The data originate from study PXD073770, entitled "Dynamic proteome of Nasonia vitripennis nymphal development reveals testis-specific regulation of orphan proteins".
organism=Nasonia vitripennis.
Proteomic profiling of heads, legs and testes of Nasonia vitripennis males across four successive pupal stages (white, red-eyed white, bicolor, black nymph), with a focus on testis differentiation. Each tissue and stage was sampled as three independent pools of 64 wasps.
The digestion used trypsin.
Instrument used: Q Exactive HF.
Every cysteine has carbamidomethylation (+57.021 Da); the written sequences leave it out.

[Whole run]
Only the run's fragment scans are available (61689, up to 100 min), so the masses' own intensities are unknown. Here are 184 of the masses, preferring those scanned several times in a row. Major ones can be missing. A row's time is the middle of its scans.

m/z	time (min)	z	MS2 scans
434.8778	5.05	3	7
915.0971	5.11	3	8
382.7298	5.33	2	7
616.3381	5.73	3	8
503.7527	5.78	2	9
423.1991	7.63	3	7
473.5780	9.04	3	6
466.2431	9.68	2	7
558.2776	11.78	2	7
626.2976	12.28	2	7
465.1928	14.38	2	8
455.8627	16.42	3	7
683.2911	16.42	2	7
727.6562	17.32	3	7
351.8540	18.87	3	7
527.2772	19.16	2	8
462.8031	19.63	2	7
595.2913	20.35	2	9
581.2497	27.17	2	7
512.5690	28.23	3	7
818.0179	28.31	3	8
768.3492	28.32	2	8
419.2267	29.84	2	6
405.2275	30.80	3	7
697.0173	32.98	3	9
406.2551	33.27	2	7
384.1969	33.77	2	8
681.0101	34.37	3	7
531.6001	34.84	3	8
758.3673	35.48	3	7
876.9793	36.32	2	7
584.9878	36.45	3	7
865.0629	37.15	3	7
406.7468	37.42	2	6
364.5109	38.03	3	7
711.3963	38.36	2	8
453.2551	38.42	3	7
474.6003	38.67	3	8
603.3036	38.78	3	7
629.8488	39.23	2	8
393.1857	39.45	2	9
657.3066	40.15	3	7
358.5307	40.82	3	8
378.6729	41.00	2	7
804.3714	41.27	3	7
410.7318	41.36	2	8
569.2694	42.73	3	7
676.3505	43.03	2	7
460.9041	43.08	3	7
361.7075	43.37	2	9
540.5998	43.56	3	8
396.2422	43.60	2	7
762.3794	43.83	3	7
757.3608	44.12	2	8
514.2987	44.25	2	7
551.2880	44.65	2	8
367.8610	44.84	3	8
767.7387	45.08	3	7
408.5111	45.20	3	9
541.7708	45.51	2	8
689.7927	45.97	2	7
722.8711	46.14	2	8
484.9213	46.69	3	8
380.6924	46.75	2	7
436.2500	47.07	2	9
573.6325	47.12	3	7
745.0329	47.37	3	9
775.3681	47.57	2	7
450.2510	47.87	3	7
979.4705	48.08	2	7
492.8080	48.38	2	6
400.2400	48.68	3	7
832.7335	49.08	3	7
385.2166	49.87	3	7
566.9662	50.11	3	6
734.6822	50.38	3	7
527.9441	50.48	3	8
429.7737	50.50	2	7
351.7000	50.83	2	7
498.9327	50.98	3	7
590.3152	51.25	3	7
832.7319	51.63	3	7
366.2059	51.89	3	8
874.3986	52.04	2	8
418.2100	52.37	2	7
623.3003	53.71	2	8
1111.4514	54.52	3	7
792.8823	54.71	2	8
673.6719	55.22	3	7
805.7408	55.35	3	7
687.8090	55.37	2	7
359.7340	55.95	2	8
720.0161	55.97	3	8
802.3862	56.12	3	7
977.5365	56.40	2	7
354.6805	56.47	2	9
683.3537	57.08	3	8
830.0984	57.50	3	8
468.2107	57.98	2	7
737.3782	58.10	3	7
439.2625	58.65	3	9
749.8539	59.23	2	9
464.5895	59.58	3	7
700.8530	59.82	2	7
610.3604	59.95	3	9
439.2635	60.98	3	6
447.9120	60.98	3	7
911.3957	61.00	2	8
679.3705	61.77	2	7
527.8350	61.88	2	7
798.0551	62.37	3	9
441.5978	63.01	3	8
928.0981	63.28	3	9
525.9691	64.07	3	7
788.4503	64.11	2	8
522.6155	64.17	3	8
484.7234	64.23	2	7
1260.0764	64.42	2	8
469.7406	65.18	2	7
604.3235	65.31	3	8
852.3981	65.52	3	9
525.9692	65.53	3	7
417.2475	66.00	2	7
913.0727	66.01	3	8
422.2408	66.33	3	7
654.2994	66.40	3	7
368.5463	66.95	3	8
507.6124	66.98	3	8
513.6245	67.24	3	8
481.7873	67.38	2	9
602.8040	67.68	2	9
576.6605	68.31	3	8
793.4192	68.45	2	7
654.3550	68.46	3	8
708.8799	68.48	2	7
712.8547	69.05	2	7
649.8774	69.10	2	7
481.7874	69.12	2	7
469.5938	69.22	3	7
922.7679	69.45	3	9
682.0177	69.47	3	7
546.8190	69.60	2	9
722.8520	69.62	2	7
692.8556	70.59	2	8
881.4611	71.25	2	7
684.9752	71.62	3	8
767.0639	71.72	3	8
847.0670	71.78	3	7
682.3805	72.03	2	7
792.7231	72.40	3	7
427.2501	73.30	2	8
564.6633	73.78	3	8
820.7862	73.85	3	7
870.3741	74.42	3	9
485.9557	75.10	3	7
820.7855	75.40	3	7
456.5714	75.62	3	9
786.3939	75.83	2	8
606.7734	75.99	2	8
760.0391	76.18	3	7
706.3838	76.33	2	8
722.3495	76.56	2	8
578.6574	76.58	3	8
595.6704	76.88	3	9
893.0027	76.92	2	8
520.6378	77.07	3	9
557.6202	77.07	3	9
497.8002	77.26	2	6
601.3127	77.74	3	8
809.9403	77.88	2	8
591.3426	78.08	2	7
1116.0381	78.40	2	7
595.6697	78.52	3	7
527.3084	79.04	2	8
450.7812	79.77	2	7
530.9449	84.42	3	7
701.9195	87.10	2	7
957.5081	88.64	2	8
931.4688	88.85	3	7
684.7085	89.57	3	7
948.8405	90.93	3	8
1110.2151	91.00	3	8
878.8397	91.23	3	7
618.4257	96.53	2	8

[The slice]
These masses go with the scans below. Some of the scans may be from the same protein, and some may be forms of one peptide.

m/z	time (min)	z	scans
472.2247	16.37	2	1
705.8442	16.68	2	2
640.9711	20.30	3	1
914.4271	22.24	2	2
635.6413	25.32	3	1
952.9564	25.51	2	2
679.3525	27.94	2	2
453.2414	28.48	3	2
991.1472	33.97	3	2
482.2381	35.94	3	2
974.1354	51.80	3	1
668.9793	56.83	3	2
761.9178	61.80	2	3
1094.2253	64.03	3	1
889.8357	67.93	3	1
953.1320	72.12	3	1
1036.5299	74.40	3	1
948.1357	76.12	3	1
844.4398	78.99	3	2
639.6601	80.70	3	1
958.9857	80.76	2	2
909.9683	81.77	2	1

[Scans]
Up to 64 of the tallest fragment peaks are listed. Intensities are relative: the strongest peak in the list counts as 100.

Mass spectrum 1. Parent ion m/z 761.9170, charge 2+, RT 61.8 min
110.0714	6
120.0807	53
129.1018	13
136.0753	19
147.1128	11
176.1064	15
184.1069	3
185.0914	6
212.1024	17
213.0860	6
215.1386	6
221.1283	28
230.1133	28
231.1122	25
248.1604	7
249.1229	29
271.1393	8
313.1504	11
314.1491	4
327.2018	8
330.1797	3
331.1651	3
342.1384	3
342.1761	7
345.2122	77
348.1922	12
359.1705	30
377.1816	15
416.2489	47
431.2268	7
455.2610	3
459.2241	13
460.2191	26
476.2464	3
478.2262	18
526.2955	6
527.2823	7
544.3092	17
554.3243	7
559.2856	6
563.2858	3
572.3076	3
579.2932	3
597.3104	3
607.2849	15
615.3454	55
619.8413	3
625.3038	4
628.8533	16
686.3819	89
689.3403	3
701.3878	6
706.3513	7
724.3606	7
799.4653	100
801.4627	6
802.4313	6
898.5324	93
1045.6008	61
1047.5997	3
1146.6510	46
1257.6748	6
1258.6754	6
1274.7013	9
Peptide: FTQTFVLAAQAPTK (almost certain, 99%)
What each peak is: y(1) (147.11), y(2) (248.16), y(3) (345.21), y(4) (416.25), y(5) (544.31), y(6) (615.35), y(7) (686.38), y(8) (799.47), y(9) (898.53), y(10) (1045.60), y(11) (1146.65), y(12) (1274.70), b(2) (249.12), b(3) (377.18), b(4) (478.23), b(5) (625.30), b(6) (724.36), y(1)-H2O (129.10), y(3)-H2O (327.20), y(5)-H2O (526.30), y(5)-NH3 (527.28), y(12)-H2O++ (628.85), b(2)-H2O (231.11), b(3)-H2O (359.17), b(4)-H2O (460.22), b(5)-H2O (607.28), b(6)-H2O (706.35), a(2) (221.13), TQ-H2O internal (212.10), TQ internal (230.11), AAQ internal (271.14), TFV-H2O internal (330.18), AAQA internal (342.18), TFV internal (348.19), QTFV internal (476.25), immonium F (120.08)

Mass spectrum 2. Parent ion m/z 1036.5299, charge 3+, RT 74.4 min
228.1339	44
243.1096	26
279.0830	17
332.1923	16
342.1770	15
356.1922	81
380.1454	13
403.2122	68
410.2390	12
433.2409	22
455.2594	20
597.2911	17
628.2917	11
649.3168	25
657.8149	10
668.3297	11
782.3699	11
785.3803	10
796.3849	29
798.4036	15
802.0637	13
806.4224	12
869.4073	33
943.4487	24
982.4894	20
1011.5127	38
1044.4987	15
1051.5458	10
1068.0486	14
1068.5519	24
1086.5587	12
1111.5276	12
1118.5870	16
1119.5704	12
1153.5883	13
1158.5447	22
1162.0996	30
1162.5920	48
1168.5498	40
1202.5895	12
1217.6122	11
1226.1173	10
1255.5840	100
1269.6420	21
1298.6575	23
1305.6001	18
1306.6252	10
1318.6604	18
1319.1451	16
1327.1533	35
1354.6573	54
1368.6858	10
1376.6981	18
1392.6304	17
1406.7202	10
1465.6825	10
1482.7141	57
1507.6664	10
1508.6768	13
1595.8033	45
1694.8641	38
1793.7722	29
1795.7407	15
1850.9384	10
Peptide: INQVDSQSTLGNGVVIQVSGELSNAGHPMR (highly likely, 90%)
What each peak is: y(3) (403.21), y(5) (597.29), y(6) (668.33), y(7) (782.37), y(8) (869.41), y(9) (982.49), y(10) (1111.53), y(11) (1168.55), y(12) (1255.58), y(12)++ (628.29), y(13) (1354.66), y(14) (1482.71), y(15) (1595.80), y(15)++ (798.40), y(16) (1694.86), y(18) (1850.94), y(20)++ (1011.51), y(21)++ (1068.05), y(22)++ (1118.59), y(23)++ (1162.10), y(24)++ (1226.12), y(25)++ (1269.64), y(26)++ (1327.15), y(27)++ (1376.70), b(2) (228.13), b(3) (356.19), b(4) (455.26), b(7) (785.38), b(10) (1086.56), y(14)-NH3 (1465.68), y(23)-NH3++ (1153.59), y(24)-NH3++ (1217.61), y(26)-NH3++ (1318.66), NQ internal (243.11), NQV internal (342.18), y(21)++ iso1 (1068.55), y(23)++ iso1 (1162.59)

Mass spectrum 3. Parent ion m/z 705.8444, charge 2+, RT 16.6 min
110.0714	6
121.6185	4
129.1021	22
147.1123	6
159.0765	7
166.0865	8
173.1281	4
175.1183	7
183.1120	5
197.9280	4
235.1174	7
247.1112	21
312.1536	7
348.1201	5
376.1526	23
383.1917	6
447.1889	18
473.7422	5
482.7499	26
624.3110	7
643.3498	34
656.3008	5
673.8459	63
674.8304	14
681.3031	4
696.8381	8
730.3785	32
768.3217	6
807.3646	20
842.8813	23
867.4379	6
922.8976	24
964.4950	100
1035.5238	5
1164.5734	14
Peptide: VM(ox)EAPHSPQSVGR (almost certain, 99%)
What each peak is: y(1) (175.12), y(6) (643.35), y(7) (730.38), y(8) (867.44), y(9) (964.50), y(9)++ (482.75), y(10) (1035.52), y(11) (1164.57), y(12)++ (656.30), b(2) (247.11), b(3) (376.15), b(4) (447.19), b(6) (681.30), b(7) (768.32), y(9)-H2O++ (473.74), y(12)-CH4SO++ (624.31), b(2)-CH4SO (183.11), b(3)-CH4SO (312.15), b(4)-CH4SO (383.19), precursor-CH4SO++ (673.85), precursor-H2O++ (696.84), PH internal (235.12), M(ox)EA internal (348.12), immonium H (110.07)

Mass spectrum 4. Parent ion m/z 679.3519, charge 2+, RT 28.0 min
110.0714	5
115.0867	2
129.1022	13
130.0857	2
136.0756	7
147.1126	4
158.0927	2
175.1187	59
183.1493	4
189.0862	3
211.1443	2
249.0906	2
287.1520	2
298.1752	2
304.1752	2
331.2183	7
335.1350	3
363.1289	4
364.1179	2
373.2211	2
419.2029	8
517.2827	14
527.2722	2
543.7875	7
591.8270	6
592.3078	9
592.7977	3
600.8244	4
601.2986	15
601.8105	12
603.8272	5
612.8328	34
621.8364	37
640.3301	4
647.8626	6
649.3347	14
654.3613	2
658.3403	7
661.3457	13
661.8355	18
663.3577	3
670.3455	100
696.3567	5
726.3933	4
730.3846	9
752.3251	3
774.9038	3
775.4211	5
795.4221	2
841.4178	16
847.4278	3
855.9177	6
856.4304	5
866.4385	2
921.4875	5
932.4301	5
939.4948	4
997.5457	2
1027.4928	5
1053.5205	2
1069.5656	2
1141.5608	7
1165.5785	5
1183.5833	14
Peptide: DFRPLPDGERR (almost certain, 99%)
What each peak is: y(1) (175.12), y(2) (331.22), y(4) (517.28), y(8) (939.49), y(10)++ (621.84), b(3) (419.20), b(6) (726.39), b(7) (841.42), b(9) (1027.49), b(10) (1183.58), y(1)-NH3 (158.09), y(8)-H2O (921.49), y(10)-H2O++ (612.83), b(10)-H2O (1165.58), precursor-H2O++ (670.35), PL-CO internal (183.15), PL internal (211.14), FR internal (304.18)

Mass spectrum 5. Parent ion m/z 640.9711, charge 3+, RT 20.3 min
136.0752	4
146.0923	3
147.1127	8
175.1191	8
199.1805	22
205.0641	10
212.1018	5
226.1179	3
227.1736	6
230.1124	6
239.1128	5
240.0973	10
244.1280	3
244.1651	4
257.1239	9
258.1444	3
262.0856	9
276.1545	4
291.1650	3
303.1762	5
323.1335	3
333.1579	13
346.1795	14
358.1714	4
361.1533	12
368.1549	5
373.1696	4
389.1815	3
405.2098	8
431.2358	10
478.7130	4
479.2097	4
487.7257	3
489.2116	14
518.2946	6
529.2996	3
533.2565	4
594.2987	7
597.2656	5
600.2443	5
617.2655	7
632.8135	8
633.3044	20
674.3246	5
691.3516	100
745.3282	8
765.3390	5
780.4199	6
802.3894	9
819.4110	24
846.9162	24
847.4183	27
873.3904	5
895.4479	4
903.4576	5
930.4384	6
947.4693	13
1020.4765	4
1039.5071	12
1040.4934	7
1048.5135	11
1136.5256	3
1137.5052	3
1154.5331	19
Peptide: M(ox)GGVQQQQTQQPYQQR (almost certain, 99%)
What each peak is: y(1) (175.12), y(2) (303.18), y(3) (431.24), y(4) (594.30), y(5) (691.35), y(5)++ (346.18), y(6) (819.41), y(7) (947.47), y(8) (1048.51), b(2) (205.06), b(3) (262.09), b(4) (361.15), b(5) (489.21), b(6) (617.27), b(7) (745.33), b(8) (873.39), y(5)-NH3 (674.32), y(6)-NH3 (802.39), y(7)-NH3 (930.44), b(6)-NH3 (600.24), a(4) (333.16), QT-H2O internal (212.10), QP internal (226.12), QT internal (230.11), QQ internal (257.12), QQT internal (358.17), QPY internal (389.18), immonium Y (136.08)
Probably mixed in: KDGSDYVINGSK [z=2] - y(1) (147.11), b(2) (244.13), y(3) (291.17), y(4) (405.21), y(5) (518.29), b(7) (765.34), y(7) (780.42), y(8) (895.45), y(10) (1039.51), b(11) (1136.53), y(11) (1154.53)

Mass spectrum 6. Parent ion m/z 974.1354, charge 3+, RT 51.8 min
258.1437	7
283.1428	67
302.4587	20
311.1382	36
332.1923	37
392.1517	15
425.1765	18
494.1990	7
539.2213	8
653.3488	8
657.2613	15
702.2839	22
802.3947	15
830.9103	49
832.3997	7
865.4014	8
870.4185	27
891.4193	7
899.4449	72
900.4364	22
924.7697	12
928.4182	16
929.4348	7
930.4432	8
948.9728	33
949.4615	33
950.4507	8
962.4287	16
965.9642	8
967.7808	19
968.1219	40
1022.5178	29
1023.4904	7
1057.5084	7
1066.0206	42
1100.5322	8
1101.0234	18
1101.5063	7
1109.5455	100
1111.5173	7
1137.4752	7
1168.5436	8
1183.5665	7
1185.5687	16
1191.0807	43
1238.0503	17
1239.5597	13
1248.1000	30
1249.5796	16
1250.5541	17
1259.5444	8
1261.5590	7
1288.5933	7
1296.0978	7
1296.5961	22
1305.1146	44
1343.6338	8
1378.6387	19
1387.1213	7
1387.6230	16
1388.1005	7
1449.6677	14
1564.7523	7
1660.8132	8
Peptide: FYNNYSSFVHGGLETNRESNSAIGQK as its M+1 isotope (almost certain, 99%)
What each peak is: y(3) (332.19), y(15)++ (802.39), y(16) (1660.81), y(16)++ (830.91), y(17)++ (899.44), y(18)++ (948.97), y(19)++ (1022.52), y(20)++ (1066.02), y(21)++ (1109.55), y(22)++ (1191.08), y(23)++ (1248.10), y(23)+++ (832.40), y(24)++ (1305.11), y(25)+++ (924.77), b(2) (311.14), b(3) (425.18), b(4) (539.22), b(5) (702.28), b(10) (1259.54), b(22)++ (1238.05), b(25)++ (1387.12), y(2)-NH3 (258.14), y(20)-NH3++ (1057.51), y(21)-H2O++ (1100.53), y(21)-NH3++ (1101.02), y(24)-H2O++ (1296.10), y(24)-NH3++ (1296.60), b(25)-NH3++ (1378.64), a(2) (283.14), precursor-H2O+++ (967.78), precursor-NH3+++ (968.12), YNN internal (392.15), b(25)++ iso1 (1387.62)

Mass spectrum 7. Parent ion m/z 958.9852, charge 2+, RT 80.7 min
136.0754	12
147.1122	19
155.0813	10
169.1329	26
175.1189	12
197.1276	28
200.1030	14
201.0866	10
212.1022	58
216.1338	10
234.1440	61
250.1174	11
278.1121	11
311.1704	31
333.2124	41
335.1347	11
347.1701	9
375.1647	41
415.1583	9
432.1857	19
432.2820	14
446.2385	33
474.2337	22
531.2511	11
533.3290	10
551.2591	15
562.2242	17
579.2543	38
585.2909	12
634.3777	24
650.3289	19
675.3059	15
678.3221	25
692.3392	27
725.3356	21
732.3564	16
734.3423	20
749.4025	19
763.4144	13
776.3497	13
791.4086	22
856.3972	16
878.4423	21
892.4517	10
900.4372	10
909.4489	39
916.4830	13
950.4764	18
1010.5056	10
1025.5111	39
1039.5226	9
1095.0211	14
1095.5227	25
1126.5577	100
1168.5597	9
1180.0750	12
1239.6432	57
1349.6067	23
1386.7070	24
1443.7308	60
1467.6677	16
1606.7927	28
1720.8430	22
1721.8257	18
Peptide: VPNYGFITFEDTTVVSK (almost certain, 99%)
What each peak is: y(1) (147.11), y(2) (234.14), y(3) (333.21), y(4) (432.28), y(5) (533.33), y(6) (634.38), y(7) (749.40), y(8) (878.44), y(9) (1025.51), y(10) (1126.56), y(11) (1239.64), y(12) (1386.71), y(13) (1443.73), y(14) (1606.79), y(15) (1720.84), y(16)++ (909.45), b(2) (197.13), b(3) (311.17), b(4) (474.23), b(5) (531.25), b(6) (678.32), b(7) (791.41), b(8) (892.45), b(9) (1039.52), b(10) (1168.56), y(2)-H2O (216.13), y(16)-H2O++ (900.44), b(13)-H2O (1467.67), a(2) (169.13), a(4) (446.24), a(6) (650.33), a(7) (763.41), precursor-NH3++ (950.48), PN internal (212.10), NY-CO internal (250.12), NY internal (278.11), NYG internal (335.13), PNY internal (375.16), PNYG internal (432.19), PNYGF internal (579.25), PNYGFI internal (692.34), immonium Y (136.08)

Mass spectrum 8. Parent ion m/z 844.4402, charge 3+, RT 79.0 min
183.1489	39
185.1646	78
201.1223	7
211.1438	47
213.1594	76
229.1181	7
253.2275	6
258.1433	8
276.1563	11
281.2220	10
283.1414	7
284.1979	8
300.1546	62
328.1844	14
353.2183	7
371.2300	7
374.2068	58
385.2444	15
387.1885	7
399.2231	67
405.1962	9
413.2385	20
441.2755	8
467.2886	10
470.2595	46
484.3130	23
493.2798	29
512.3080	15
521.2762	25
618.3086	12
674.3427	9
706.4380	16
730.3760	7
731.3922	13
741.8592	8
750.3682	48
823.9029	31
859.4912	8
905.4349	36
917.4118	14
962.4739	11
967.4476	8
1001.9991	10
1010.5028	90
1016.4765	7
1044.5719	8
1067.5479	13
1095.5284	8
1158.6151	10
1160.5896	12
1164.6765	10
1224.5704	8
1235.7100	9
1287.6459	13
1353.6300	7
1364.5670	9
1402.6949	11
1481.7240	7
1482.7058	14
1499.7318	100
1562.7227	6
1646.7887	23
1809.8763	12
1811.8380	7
Peptide: VLADLPIYFPDENGQKLNVEEK (almost certain, 99%)
What each peak is: y(2) (276.16), y(3) (405.20), y(5) (618.31), y(6) (731.39), y(7) (859.49), y(9) (1044.57), y(10) (1158.62), y(11) (1287.65), y(12) (1402.69), y(13) (1499.73), y(13)++ (750.37), y(14) (1646.79), y(14)++ (823.90), y(15) (1809.88), y(15)++ (905.43), y(17)++ (1010.50), b(2) (213.16), b(3) (284.20), b(4) (399.22), b(5) (512.31), y(2)-H2O (258.14), y(3)-H2O (387.19), y(13)-H2O (1481.72), y(13)-NH3 (1482.71), y(13)-NH3++ (741.86), y(17)-NH3++ (1002.00), a(2) (185.16), a(4) (371.23), a(5) (484.31), LP-CO internal (183.15), DL-CO internal (201.12), LP internal (211.14), DL internal (229.12), LAD internal (300.15), PIY internal (374.21), LADL internal (413.24), PIYF internal (521.28)

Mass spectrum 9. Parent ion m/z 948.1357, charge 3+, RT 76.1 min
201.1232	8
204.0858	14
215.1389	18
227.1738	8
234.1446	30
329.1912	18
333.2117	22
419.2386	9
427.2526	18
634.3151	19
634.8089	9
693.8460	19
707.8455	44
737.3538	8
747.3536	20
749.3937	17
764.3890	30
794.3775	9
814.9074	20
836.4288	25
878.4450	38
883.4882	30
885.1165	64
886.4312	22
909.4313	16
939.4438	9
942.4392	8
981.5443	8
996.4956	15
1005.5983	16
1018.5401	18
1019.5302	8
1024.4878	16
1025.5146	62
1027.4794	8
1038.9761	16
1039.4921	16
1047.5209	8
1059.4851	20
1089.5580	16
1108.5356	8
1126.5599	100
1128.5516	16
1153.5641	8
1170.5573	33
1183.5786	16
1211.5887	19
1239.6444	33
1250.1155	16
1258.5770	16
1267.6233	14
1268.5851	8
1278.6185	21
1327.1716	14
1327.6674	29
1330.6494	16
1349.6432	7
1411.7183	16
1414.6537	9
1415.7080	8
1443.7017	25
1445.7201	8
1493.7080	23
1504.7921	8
Peptide: GMPGPNNTRVPNYGFITFEDTTVVSK as its M+1 isotope (highly likely, 85%) or anything else (less likely, 15%)
What each peak is: y(2) (234.14), y(3) (333.21), y(7) (749.39), y(8) (878.45), y(9) (1025.51), y(10) (1126.56), y(11) (1239.64), y(22)++ (1250.12), y(23)++ (1278.62), y(24)++ (1327.17), y(24)+++ (885.12), b(10) (1024.49), y(10)-H2O (1108.54), a(10) (996.50), y(24)++ iso1 (1327.67)

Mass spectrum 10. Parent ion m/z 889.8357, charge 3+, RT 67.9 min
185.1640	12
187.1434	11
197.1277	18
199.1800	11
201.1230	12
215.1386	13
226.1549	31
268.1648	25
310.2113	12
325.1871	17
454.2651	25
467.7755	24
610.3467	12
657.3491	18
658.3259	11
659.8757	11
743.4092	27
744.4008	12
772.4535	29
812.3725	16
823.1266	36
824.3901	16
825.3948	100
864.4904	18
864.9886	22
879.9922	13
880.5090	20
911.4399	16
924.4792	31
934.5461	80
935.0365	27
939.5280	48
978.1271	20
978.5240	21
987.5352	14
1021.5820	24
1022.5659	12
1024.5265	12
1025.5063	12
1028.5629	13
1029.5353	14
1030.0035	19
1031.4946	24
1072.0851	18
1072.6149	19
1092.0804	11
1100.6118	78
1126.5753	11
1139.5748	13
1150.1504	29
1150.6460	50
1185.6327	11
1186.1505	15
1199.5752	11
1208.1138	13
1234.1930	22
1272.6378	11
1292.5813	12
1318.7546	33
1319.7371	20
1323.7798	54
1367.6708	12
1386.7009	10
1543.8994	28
Peptide: SLPAVGSTSPQVPKPSISPPPIQNLR (highly likely, 90%)
What each peak is: y(8) (934.55), y(8)++ (467.78), y(9) (1021.58), y(12) (1318.75), y(12)++ (659.88), y(14) (1543.90), y(14)++ (772.45), y(19)++ (1028.56), y(20)++ (1072.09), y(21)++ (1100.61), y(22)++ (1150.15), y(24)++ (1234.19), y(24)+++ (823.13), b(2) (201.12), b(11) (1025.51), y(21)-NH3++ (1092.08), PAV internal (268.16), PQV internal (325.19), y(22)++ iso1 (1150.65)

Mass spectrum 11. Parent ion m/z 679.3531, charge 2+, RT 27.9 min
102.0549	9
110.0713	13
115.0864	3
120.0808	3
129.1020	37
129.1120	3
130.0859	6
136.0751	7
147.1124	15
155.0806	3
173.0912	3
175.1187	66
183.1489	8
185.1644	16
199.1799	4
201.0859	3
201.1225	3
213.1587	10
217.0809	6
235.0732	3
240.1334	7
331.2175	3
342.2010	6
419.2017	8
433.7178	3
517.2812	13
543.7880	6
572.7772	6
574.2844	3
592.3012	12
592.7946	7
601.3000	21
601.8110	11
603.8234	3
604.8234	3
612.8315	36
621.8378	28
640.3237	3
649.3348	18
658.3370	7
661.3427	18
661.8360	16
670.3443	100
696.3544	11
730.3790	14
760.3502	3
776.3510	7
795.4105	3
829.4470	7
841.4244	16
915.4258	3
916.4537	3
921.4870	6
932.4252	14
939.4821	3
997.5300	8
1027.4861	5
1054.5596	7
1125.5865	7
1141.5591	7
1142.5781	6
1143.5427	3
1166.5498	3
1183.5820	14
Same precursor as scan 4 and at about the same time. The peaks in common include that scan's b(7), b(9), b(10), y(1), y(2), y(4), y(8) and y(10)++.
Peptide: DFRPLPDGERR (highly likely, 95%)
What each peak is: y(1) (175.12), y(2) (331.22), y(4) (517.28), y(8) (939.48), y(10)++ (621.84), b(3) (419.20), b(7) (841.42), b(9) (1027.49), b(10) (1183.58), b(10)++ (592.30), y(8)-H2O (921.49), y(10)-H2O++ (612.83), b(10)-NH3 (1166.55), precursor-H2O++ (670.34), immonium E (102.05), immonium F (120.08), immonium R (129.11)

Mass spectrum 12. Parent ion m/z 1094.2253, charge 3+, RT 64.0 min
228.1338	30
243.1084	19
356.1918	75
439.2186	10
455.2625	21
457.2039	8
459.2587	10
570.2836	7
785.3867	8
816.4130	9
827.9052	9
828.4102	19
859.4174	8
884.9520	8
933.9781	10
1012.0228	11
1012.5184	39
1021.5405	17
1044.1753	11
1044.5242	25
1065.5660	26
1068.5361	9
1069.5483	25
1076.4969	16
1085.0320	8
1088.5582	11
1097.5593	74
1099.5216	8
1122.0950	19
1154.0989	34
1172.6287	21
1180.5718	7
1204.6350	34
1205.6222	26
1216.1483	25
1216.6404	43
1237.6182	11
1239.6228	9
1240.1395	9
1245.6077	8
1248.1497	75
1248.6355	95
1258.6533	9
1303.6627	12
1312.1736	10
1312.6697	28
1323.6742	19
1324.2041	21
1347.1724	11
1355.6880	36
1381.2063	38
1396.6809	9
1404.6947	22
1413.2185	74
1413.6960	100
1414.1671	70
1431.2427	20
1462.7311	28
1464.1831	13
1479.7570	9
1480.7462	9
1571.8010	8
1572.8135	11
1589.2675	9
Peptide: INQVDSQSTLGNGVVIQVSGELSNAGHPM(ox)RR as its M+1 isotope (highly likely, 85%) or anything else (less likely, 15%)
What each peak is: y(15)++ (827.91), y(17)++ (933.98), y(19)++ (1012.02), y(21)++ (1097.56), y(22)++ (1154.10), y(23)++ (1204.64), y(24)++ (1248.15), y(25)++ (1312.17), y(26)++ (1355.69), y(27)++ (1413.22), y(28)++ (1462.73), b(2) (228.13), b(3) (356.19), b(4) (455.26), b(5) (570.28), b(7) (785.39), b(14) (1413.70), y(21)-CH4SO++ (1065.57), y(21)-H2O++ (1088.56), y(22)-CH4SO++ (1122.10), y(23)-CH4SO++ (1172.63), y(24)-CH4SO++ (1216.15), y(24)-NH3++ (1239.62), y(25)-NH3++ (1303.66), y(26)-NH3++ (1347.17), y(27)-CH4SO++ (1381.21), y(27)-NH3++ (1404.69), b(10)-H2O (1068.54), b(14)-NH3 (1396.68), NQ internal (243.11), NQVD internal (457.20), y(15)++ iso1 (828.41), y(19)++ iso1 (1012.52), b(10)-H2O iso1 (1069.55), y(24)-CH4SO++ iso1 (1216.64), y(25)++ iso1 (1312.67)

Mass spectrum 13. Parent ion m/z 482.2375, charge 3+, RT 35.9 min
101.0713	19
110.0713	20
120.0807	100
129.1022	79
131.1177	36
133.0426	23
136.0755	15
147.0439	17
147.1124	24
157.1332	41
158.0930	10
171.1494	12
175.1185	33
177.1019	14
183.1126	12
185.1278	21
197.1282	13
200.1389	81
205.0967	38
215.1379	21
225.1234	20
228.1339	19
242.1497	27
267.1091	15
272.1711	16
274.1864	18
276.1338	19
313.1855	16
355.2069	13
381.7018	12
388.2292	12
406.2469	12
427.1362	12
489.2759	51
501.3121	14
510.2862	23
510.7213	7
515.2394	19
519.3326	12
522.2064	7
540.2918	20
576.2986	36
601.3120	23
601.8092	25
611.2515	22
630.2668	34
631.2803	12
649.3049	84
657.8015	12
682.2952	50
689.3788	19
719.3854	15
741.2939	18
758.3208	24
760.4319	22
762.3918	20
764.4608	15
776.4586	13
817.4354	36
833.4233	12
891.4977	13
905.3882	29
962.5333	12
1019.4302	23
Peptide: IQALNFQDCHAK (almost certain, 99%)
What each peak is: y(1) (147.11), y(3) (355.21), y(4) (515.24), y(5) (630.27), y(6) (758.32), y(7) (905.39), y(8) (1019.43), b(2) (242.15), b(3) (313.19), y(1)-H2O (129.10), y(2)-H2O (200.14), y(6)-NH3 (741.29), y(11)-NH3++ (657.80), b(2)-NH3 (225.12), immonium Q (101.07), immonium H (110.07), immonium F (120.08), immonium C(cam) (133.04)
Probably mixed in: NIQEAGTDVIMKK [z=3] - b(2) (228.13), y(3) (406.25), y(4) (519.33), y(8) (891.50), y(9) (962.53)

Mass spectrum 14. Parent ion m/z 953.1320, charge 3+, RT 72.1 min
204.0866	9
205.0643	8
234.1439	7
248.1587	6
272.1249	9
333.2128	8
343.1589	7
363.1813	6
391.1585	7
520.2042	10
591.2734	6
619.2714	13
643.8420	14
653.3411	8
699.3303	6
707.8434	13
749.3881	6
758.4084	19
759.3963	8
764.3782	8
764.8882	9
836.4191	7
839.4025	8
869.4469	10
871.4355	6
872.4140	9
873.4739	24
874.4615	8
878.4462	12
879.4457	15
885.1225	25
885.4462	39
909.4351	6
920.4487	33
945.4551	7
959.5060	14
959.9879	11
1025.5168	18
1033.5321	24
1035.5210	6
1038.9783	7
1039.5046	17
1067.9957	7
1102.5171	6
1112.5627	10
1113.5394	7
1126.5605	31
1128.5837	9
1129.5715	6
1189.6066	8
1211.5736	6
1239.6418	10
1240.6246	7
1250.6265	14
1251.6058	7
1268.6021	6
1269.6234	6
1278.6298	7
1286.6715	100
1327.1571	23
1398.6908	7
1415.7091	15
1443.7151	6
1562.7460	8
Relative to scan 7, the neutral mass is about 940.42 Da heavier. Shared peaks include that scan's y(2), y(3), y(8), y(9), y(10), y(11), y(13) and y(16)++. Moved by the same mass: that scan's b(3) to 1251.61 (b(12) here).
Peptide: GM(ox)PGPNNTRVPNYGFITFEDTTVVSK (highly likely, 90%)
What each peak is: y(2) (234.14), y(3) (333.21), y(8) (878.45), y(9) (1025.52), y(10) (1126.56), y(11) (1239.64), y(13) (1443.72), y(16)++ (909.44), y(23)++ (1278.63), y(24)++ (1327.16), b(2) (205.06), b(12) (1251.61), b(13)++ (707.84), y(23)-H2O++ (1269.62), b(13)-NH3++ (699.33)
Probably mixed in: VGDAFEPGVFQGPQIDTK [z=2] - y(2) (248.16), b(3) (272.12), b(4) (343.16), b(6) (619.27), y(7) (758.41), b(9) (872.41), y(9) (1033.53), y(12) (1286.67), y(13) (1415.71)

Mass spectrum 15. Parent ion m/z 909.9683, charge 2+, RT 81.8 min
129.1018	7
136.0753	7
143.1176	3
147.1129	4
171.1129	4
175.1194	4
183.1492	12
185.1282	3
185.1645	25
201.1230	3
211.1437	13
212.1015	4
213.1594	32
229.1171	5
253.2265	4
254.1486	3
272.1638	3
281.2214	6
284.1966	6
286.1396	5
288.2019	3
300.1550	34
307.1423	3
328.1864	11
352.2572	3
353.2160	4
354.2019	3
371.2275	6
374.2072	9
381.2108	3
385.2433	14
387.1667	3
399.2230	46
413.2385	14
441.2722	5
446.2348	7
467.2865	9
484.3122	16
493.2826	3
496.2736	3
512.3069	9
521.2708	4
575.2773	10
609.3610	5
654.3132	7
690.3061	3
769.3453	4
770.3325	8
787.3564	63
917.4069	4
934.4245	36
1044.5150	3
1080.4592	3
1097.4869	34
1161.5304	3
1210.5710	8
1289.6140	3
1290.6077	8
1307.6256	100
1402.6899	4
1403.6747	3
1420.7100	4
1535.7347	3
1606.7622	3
Against scan 8, the neutral mass is about 712.38 Da lighter. The peaks in common include scan 8's b(2), b(3), b(4) and b(5). Shifted by that mass: that scan's y(7) to 147.11 (y(1) here), y(10) to 446.23 (y(4) here), y(11) to 575.28 (y(5) here), y(12) to 690.31 (y(6) here), y(13) to 787.36 (y(7) here).
Peptide: VLADLPIYFPDENGQK (almost certain, 99%)
What each peak is: y(1) (147.11), y(4) (446.23), y(5) (575.28), y(6) (690.31), y(7) (787.36), y(8) (934.42), y(9) (1097.49), y(10) (1210.57), y(11) (1307.63), y(11)++ (654.31), y(12) (1420.71), y(13) (1535.73), y(14) (1606.76), b(2) (213.16), b(3) (284.20), b(4) (399.22), b(5) (512.31), b(6) (609.36), y(1)-H2O (129.10), y(7)-H2O (769.35), y(7)-NH3 (770.33), y(8)-NH3 (917.41), y(9)-NH3 (1080.46), y(11)-H2O (1289.61), y(11)-NH3 (1290.61), y(12)-H2O (1402.69), y(12)-NH3 (1403.67), b(4)-H2O (381.21), a(2) (185.16), a(4) (371.23), a(5) (484.31), LP-CO internal (183.15), LA internal (185.13), DL-CO internal (201.12), LP internal (211.14), DL internal (229.12), LAD internal (300.16), PIY internal (374.21), LADL internal (413.24), PIYF internal (521.27), immonium Y (136.08)

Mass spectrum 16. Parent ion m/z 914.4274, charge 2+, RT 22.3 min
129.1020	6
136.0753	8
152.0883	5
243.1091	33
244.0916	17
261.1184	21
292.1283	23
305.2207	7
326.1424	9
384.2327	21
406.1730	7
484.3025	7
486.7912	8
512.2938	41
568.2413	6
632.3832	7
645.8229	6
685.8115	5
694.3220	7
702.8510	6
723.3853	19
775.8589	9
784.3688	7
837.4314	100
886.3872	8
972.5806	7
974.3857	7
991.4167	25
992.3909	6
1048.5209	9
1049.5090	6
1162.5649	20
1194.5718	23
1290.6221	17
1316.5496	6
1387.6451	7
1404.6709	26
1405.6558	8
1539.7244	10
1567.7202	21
Peptide: GGLRQPGGNPNNQNYQN (almost certain, 99%)
What each peak is: y(2) (261.12), y(8) (991.42), y(12) (1316.55), b(4) (384.23), b(5) (512.29), b(8) (723.39), b(9) (837.43), b(11) (1048.52), b(12) (1162.56), b(13) (1290.62), b(13)++ (645.82), b(14) (1404.67), b(15) (1567.72), b(15)++ (784.37), y(2)-H2O (243.11), y(2)-NH3 (244.09), y(3)-H2O (406.17), y(8)-NH3 (974.39), b(14)-NH3 (1387.65), b(14)-NH3++ (694.32), b(15)-NH3++ (775.86), a(15) (1539.72), YQ internal (292.13), NPN internal (326.14), PNNQN internal (568.24), immonium Y (136.08)

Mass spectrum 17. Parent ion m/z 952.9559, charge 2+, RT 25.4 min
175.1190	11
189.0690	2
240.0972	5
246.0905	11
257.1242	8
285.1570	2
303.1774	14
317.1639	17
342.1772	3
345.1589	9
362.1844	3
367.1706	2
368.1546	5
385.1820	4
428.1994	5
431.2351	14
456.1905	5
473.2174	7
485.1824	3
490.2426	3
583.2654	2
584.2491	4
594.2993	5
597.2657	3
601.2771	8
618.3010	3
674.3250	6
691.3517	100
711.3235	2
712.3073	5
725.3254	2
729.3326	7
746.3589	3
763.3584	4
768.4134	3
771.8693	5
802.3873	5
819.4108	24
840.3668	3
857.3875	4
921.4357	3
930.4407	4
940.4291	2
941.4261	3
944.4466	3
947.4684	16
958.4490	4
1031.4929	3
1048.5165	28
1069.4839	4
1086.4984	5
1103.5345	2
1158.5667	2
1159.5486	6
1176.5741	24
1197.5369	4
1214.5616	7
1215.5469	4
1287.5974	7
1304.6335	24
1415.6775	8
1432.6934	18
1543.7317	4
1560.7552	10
Against scan 5, the neutral mass is about 15.99 Da lighter. Shared peaks include scan 5's y(1), y(2), y(3), y(4), y(5), y(6), y(7) and y(8). Moved by the same mass: scan 5's b(2) to 189.07, b(3) to 246.09, b(4) to 345.16, b(5) to 473.22, b(6) to 601.28.
Peptide: MGGVQQQQTQQPYQQR (almost certain, 99%)
What each peak is: y(1) (175.12), y(2) (303.18), y(3) (431.24), y(4) (594.30), y(5) (691.35), y(6) (819.41), y(7) (947.47), y(8) (1048.52), y(9) (1176.57), y(10) (1304.63), y(11) (1432.69), y(12) (1560.76), b(2) (189.07), b(3) (246.09), b(4) (345.16), b(5) (473.22), b(6) (601.28), b(7) (729.33), b(8) (857.39), b(9) (958.45), b(10) (1086.50), b(11) (1214.56), y(5)-NH3 (674.33), y(6)-NH3 (802.39), y(7)-NH3 (930.44), y(8)-NH3 (1031.49), y(9)-H2O (1158.57), y(9)-NH3 (1159.55), y(10)-NH3 (1287.60), y(11)-NH3 (1415.68), y(12)-NH3 (1543.73), y(12)-H2O++ (771.87), b(5)-NH3 (456.19), b(6)-H2O (583.27), b(6)-NH3 (584.25), b(7)-H2O (711.32), b(7)-NH3 (712.31), b(8)-NH3 (840.37), b(9)-H2O (940.43), b(11)-NH3 (1197.54), a(4) (317.16), precursor-NH3++ (944.45), QQ internal (257.12), GVQ internal (285.16), GGVQ internal (342.18), QQQ internal (385.18), b(9)-H2O iso1 (941.43)

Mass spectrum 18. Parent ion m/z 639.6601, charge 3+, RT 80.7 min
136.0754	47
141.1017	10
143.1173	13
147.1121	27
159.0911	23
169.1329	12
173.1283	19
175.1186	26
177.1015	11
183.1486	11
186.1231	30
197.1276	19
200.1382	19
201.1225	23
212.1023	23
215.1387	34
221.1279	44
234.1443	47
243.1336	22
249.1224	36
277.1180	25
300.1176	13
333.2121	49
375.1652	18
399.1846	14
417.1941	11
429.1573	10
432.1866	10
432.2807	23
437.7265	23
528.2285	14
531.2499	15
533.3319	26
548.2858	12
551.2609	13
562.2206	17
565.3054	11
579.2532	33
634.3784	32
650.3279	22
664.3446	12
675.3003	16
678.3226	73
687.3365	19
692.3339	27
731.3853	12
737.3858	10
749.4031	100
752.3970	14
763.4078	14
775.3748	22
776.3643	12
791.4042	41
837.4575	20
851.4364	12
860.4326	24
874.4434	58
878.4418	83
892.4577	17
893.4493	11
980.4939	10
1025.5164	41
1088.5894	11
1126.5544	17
Same neutral mass as scan 7, in a different charge state and at about the same time. Recurring here: scan 7's y(3), y(4), y(5), y(6), y(7), y(8), y(9) and y(10).
Peptide: VPNYGFITFEDTTVVSK (almost certain, 99%)
What each peak is: y(1) (147.11), y(2) (234.14), y(3) (333.21), y(4) (432.28), y(5) (533.33), y(6) (634.38), y(7) (749.40), y(8) (878.44), y(9) (1025.52), y(10) (1126.55), b(2) (197.13), b(5) (531.25), b(6) (678.32), b(7) (791.40), b(8) (892.46), y(7)-H2O (731.39), y(8)-H2O (860.43), b(8)-H2O (874.44), a(2) (169.13), a(6) (650.33), a(7) (763.41), TV-CO internal (173.13), TV internal (201.12), PN internal (212.10), IT internal (215.14), TF-CO internal (221.13), TF internal (249.12), FE internal (277.12), PNY internal (375.17), DTTV internal (417.19), PNYG internal (432.19), PNYGF internal (579.25), PNYGFI internal (692.33), immonium Y (136.08)

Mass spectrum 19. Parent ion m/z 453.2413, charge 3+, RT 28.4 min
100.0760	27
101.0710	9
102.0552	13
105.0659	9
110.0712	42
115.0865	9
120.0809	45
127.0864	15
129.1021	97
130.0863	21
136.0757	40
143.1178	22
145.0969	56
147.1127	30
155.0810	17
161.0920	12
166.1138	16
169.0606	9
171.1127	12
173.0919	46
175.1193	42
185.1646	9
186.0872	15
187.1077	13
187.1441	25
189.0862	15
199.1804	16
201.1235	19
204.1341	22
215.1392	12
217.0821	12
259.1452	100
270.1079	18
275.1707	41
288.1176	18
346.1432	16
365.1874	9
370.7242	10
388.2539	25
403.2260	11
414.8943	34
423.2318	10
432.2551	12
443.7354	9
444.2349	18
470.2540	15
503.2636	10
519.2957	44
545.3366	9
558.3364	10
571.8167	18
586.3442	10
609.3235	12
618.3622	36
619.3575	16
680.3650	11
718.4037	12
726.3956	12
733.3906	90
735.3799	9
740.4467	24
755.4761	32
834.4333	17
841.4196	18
Same neutral mass as scan 4, at another charge and at about the same time. Recurring here: that scan's b(6), b(7) and y(1).
Peptide: DFRPLPDGERR (highly likely, 90%)
What each peak is: y(1) (175.12), y(2)++ (166.11), y(4)++ (259.15), y(6)++ (365.19), y(8)++ (470.25), y(10)+++ (414.89), b(6) (726.40), b(7) (841.42), immonium E (102.06), immonium F (120.08)

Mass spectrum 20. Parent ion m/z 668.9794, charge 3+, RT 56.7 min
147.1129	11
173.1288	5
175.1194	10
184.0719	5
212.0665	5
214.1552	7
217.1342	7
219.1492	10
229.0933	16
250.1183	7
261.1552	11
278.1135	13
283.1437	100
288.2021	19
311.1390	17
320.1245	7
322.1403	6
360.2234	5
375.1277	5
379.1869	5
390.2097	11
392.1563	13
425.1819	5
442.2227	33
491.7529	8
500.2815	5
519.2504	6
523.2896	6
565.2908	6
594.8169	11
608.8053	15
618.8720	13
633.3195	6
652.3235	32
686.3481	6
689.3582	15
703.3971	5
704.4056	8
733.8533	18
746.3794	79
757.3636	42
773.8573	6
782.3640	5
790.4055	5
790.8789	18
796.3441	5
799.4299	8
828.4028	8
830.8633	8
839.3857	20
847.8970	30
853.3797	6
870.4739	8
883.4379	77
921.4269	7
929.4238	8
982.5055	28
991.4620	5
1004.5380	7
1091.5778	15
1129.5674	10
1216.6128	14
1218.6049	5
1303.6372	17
Peptide: FYNNYSSFVHGGLETNR (almost certain, 99%)
What each peak is: y(1) (175.12), y(3) (390.21), y(4) (519.25), y(6) (689.36), y(7) (746.38), y(8) (883.44), y(8)++ (442.22), y(9) (982.51), y(9)++ (491.75), y(10) (1129.57), y(10)++ (565.29), y(11) (1216.61), y(11)++ (608.81), y(12) (1303.64), y(12)++ (652.32), y(13)++ (733.85), y(14)++ (790.88), y(15)++ (847.90), y(16)++ (929.42), b(2) (311.14), b(3) (425.18), y(14)-NH3++ (782.36), y(15)-NH3++ (839.39), a(2) (283.14), NN internal (229.09), YN-CO internal (250.12), YN internal (278.11), SSF internal (322.14), YNN internal (392.16)

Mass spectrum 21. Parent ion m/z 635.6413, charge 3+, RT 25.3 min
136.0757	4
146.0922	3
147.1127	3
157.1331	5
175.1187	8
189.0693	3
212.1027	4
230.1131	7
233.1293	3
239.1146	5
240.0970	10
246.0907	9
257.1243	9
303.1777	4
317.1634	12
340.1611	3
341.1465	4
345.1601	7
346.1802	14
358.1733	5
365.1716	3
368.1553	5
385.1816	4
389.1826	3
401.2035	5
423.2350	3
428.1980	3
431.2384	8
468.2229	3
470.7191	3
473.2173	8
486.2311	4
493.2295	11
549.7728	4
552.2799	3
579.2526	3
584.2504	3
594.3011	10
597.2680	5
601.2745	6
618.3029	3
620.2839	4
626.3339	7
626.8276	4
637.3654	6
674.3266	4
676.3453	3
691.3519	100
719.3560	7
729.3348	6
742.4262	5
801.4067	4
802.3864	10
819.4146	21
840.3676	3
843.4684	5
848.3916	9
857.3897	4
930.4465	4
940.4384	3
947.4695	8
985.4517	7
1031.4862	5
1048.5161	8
The same neutral mass as scan 17, in a different charge state and at about the same time. Recurring here: that scan's y(1), y(2), y(3), y(4), y(5), y(6), y(7) and y(8).
Peptide: MGGVQQQQTQQPYQQR (almost certain, 99%)
What each peak is: y(1) (175.12), y(2) (303.18), y(3) (431.24), y(4) (594.30), y(5) (691.35), y(5)++ (346.18), y(6) (819.41), y(7) (947.47), y(8) (1048.52), b(2) (189.07), b(3) (246.09), b(4) (345.16), b(5) (473.22), b(6) (601.27), b(7) (729.33), b(8) (857.39), y(5)-NH3 (674.33), y(6)-NH3 (802.39), y(7)-NH3 (930.45), y(8)-NH3 (1031.49), b(6)-NH3 (584.25), b(8)-NH3 (840.37), b(9)-H2O (940.44), a(4) (317.16), QT-H2O internal (212.10), QT internal (230.11), QQ internal (257.12), QQT-H2O internal (340.16), QQT internal (358.17), QQQ internal (385.18), QPY internal (389.18), QQQT internal (486.23), immonium Y (136.08)
Probably mixed in: TAIHEVMEQGR [z=2] - b(4) (423.24), b(5) (552.28), y(5) (620.28), y(7) (848.39), y(8) (985.45)

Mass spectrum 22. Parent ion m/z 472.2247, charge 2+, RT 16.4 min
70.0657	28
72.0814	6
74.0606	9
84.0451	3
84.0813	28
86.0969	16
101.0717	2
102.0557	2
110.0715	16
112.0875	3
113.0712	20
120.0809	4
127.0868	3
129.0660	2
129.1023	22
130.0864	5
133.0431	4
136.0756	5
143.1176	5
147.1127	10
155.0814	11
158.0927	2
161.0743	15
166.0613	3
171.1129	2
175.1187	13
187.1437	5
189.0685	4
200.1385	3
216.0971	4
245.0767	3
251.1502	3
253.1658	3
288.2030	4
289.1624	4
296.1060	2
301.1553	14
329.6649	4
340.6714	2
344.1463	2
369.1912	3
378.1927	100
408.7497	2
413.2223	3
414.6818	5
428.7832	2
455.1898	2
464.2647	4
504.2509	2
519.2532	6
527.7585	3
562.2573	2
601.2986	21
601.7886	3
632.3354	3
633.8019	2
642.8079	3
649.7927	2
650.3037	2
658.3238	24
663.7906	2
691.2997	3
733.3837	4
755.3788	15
Peptide: GMPGPNNTR (almost certain, 99%)
What each peak is: y(1) (175.12), y(4) (504.25), y(5) (601.30), y(5)++ (301.16), y(6) (658.32), y(6)++ (329.66), y(7) (755.38), y(7)++ (378.19), b(2) (189.07), y(1)-NH3 (158.09), y(7)-H2O++ (369.19), a(2) (161.07), PG-CO internal (127.09), PG internal (155.08), NT internal (216.10), immonium P (70.07), immonium T (74.06), immonium R-NH3 (112.09)

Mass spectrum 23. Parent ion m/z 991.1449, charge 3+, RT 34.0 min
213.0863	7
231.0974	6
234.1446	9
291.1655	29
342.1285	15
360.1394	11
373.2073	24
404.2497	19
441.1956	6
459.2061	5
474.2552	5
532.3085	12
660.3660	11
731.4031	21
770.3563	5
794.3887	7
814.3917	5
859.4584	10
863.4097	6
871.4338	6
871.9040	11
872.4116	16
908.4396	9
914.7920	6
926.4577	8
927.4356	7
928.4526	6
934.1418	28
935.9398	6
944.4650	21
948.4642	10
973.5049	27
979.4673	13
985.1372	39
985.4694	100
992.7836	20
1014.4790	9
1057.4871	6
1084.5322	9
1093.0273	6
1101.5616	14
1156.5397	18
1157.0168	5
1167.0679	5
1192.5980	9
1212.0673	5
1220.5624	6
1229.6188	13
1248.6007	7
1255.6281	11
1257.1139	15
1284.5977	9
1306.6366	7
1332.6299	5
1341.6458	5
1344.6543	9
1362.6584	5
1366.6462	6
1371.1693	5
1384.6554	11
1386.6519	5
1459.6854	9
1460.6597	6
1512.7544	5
Peptide: ETEVETVRPDVEKDDQQNQAQQLGSK (almost certain, 99%)
What each peak is: y(2) (234.14), y(3) (291.17), y(4) (404.25), y(5) (532.31), y(6) (660.37), y(7) (731.40), y(8) (859.46), y(9) (973.50), y(10) (1101.56), y(11) (1229.62), y(12) (1344.65), y(13) (1459.69), y(14)++ (794.39), y(16)++ (908.44), y(18)++ (1014.48), y(21)++ (1192.60), y(22)++ (1257.11), y(23)++ (1306.64), y(23)+++ (871.43), y(24)++ (1371.17), b(2) (231.10), b(3) (360.14), b(4) (459.21), b(8) (944.47), b(10) (1156.54), b(12) (1384.66), b(13) (1512.75), b(14)++ (814.39), b(15)++ (871.90), b(16)++ (935.94), b(21)++ (1220.56), b(22)++ (1284.60), y(10)-NH3 (1084.53), y(22)-NH3++ (1248.60), y(24)-NH3++ (1362.66), b(2)-H2O (213.09), b(3)-H2O (342.13), b(4)-H2O (441.20), b(7)-H2O (770.36), b(8)-H2O (926.46), b(8)-NH3 (927.44), b(12)-H2O (1366.65), b(23)-NH3++ (1332.63), precursor-H2O+++ (985.14), precursor-NH3+++ (985.47), b(15)++ iso1 (872.41)

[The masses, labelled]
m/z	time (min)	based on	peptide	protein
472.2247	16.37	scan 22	GMPGPNNTR	Rasputin (A0A7M7QVV0)
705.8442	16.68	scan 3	VM(ox)EAPHSPQSVGR	Rasputin (A0A7M7QVV0)
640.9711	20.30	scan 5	M(ox)GGVQQQQTQQPYQQR	Rasputin (A0A7M7QVV0)
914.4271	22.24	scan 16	GGLRQPGGNPNNQNYQN	Rasputin (A0A7M7QVV0)
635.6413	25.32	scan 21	MGGVQQQQTQQPYQQR	Rasputin (A0A7M7QVV0)
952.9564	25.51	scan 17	MGGVQQQQTQQPYQQR	Rasputin (A0A7M7QVV0)
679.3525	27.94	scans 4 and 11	DFRPLPDGERR	Rasputin (A0A7M7QVV0)
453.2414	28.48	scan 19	DFRPLPDGERR	Rasputin (A0A7M7QVV0)
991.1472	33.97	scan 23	ETEVETVRPDVEKDDQQNQAQQLGSK	Rasputin (A0A7M7QVV0)
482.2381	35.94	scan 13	IQALNFQDCHAK	Rasputin (A0A7M7QVV0)
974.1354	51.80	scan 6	FYNNYSSFVHGGLETNRESNSAIGQK as its M+1 isotope	Rasputin (A0A7M7QVV0)
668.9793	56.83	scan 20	FYNNYSSFVHGGLETNR	Rasputin (A0A7M7QVV0)
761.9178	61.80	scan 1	FTQTFVLAAQAPTK	Rasputin (A0A7M7QVV0)
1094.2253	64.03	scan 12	INQVDSQSTLGNGVVIQVSGELSNAGHPM(ox)RR as its M+1 isotope	Rasputin (A0A7M7QVV0)
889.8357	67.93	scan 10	SLPAVGSTSPQVPKPSISPPPIQNLR	Rasputin (A0A7M7QVV0)
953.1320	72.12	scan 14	GM(ox)PGPNNTRVPNYGFITFEDTTVVSK	Rasputin (A0A7M7QVV0)
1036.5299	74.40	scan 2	INQVDSQSTLGNGVVIQVSGELSNAGHPMR	Rasputin (A0A7M7QVV0)
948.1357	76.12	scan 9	GMPGPNNTRVPNYGFITFEDTTVVSK as its M+1 isotope	Rasputin (A0A7M7QVV0)
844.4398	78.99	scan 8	VLADLPIYFPDENGQKLNVEEK	Rasputin (A0A7M7QVV0)
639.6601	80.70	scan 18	VPNYGFITFEDTTVVSK	Rasputin (A0A7M7QVV0)
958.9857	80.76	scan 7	VPNYGFITFEDTTVVSK	Rasputin (A0A7M7QVV0)
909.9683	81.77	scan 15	VLADLPIYFPDENGQK	Rasputin (A0A7M7QVV0)

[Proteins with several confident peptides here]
- Scans 1, 2, 3, 4, 5, 6, 7, 8, 9, 10, 11, 12, 13, 14, 15, 16, 17, 18, 19, 20, 21, 22 and 23: 17 peptides of Rasputin (A0A7M7QVV0). These scans cover residues 2-14, 34-59, 65-121, 156-181, 352-377, 408-423, 434-444, 496-543 and 610-626 of its 628 residues.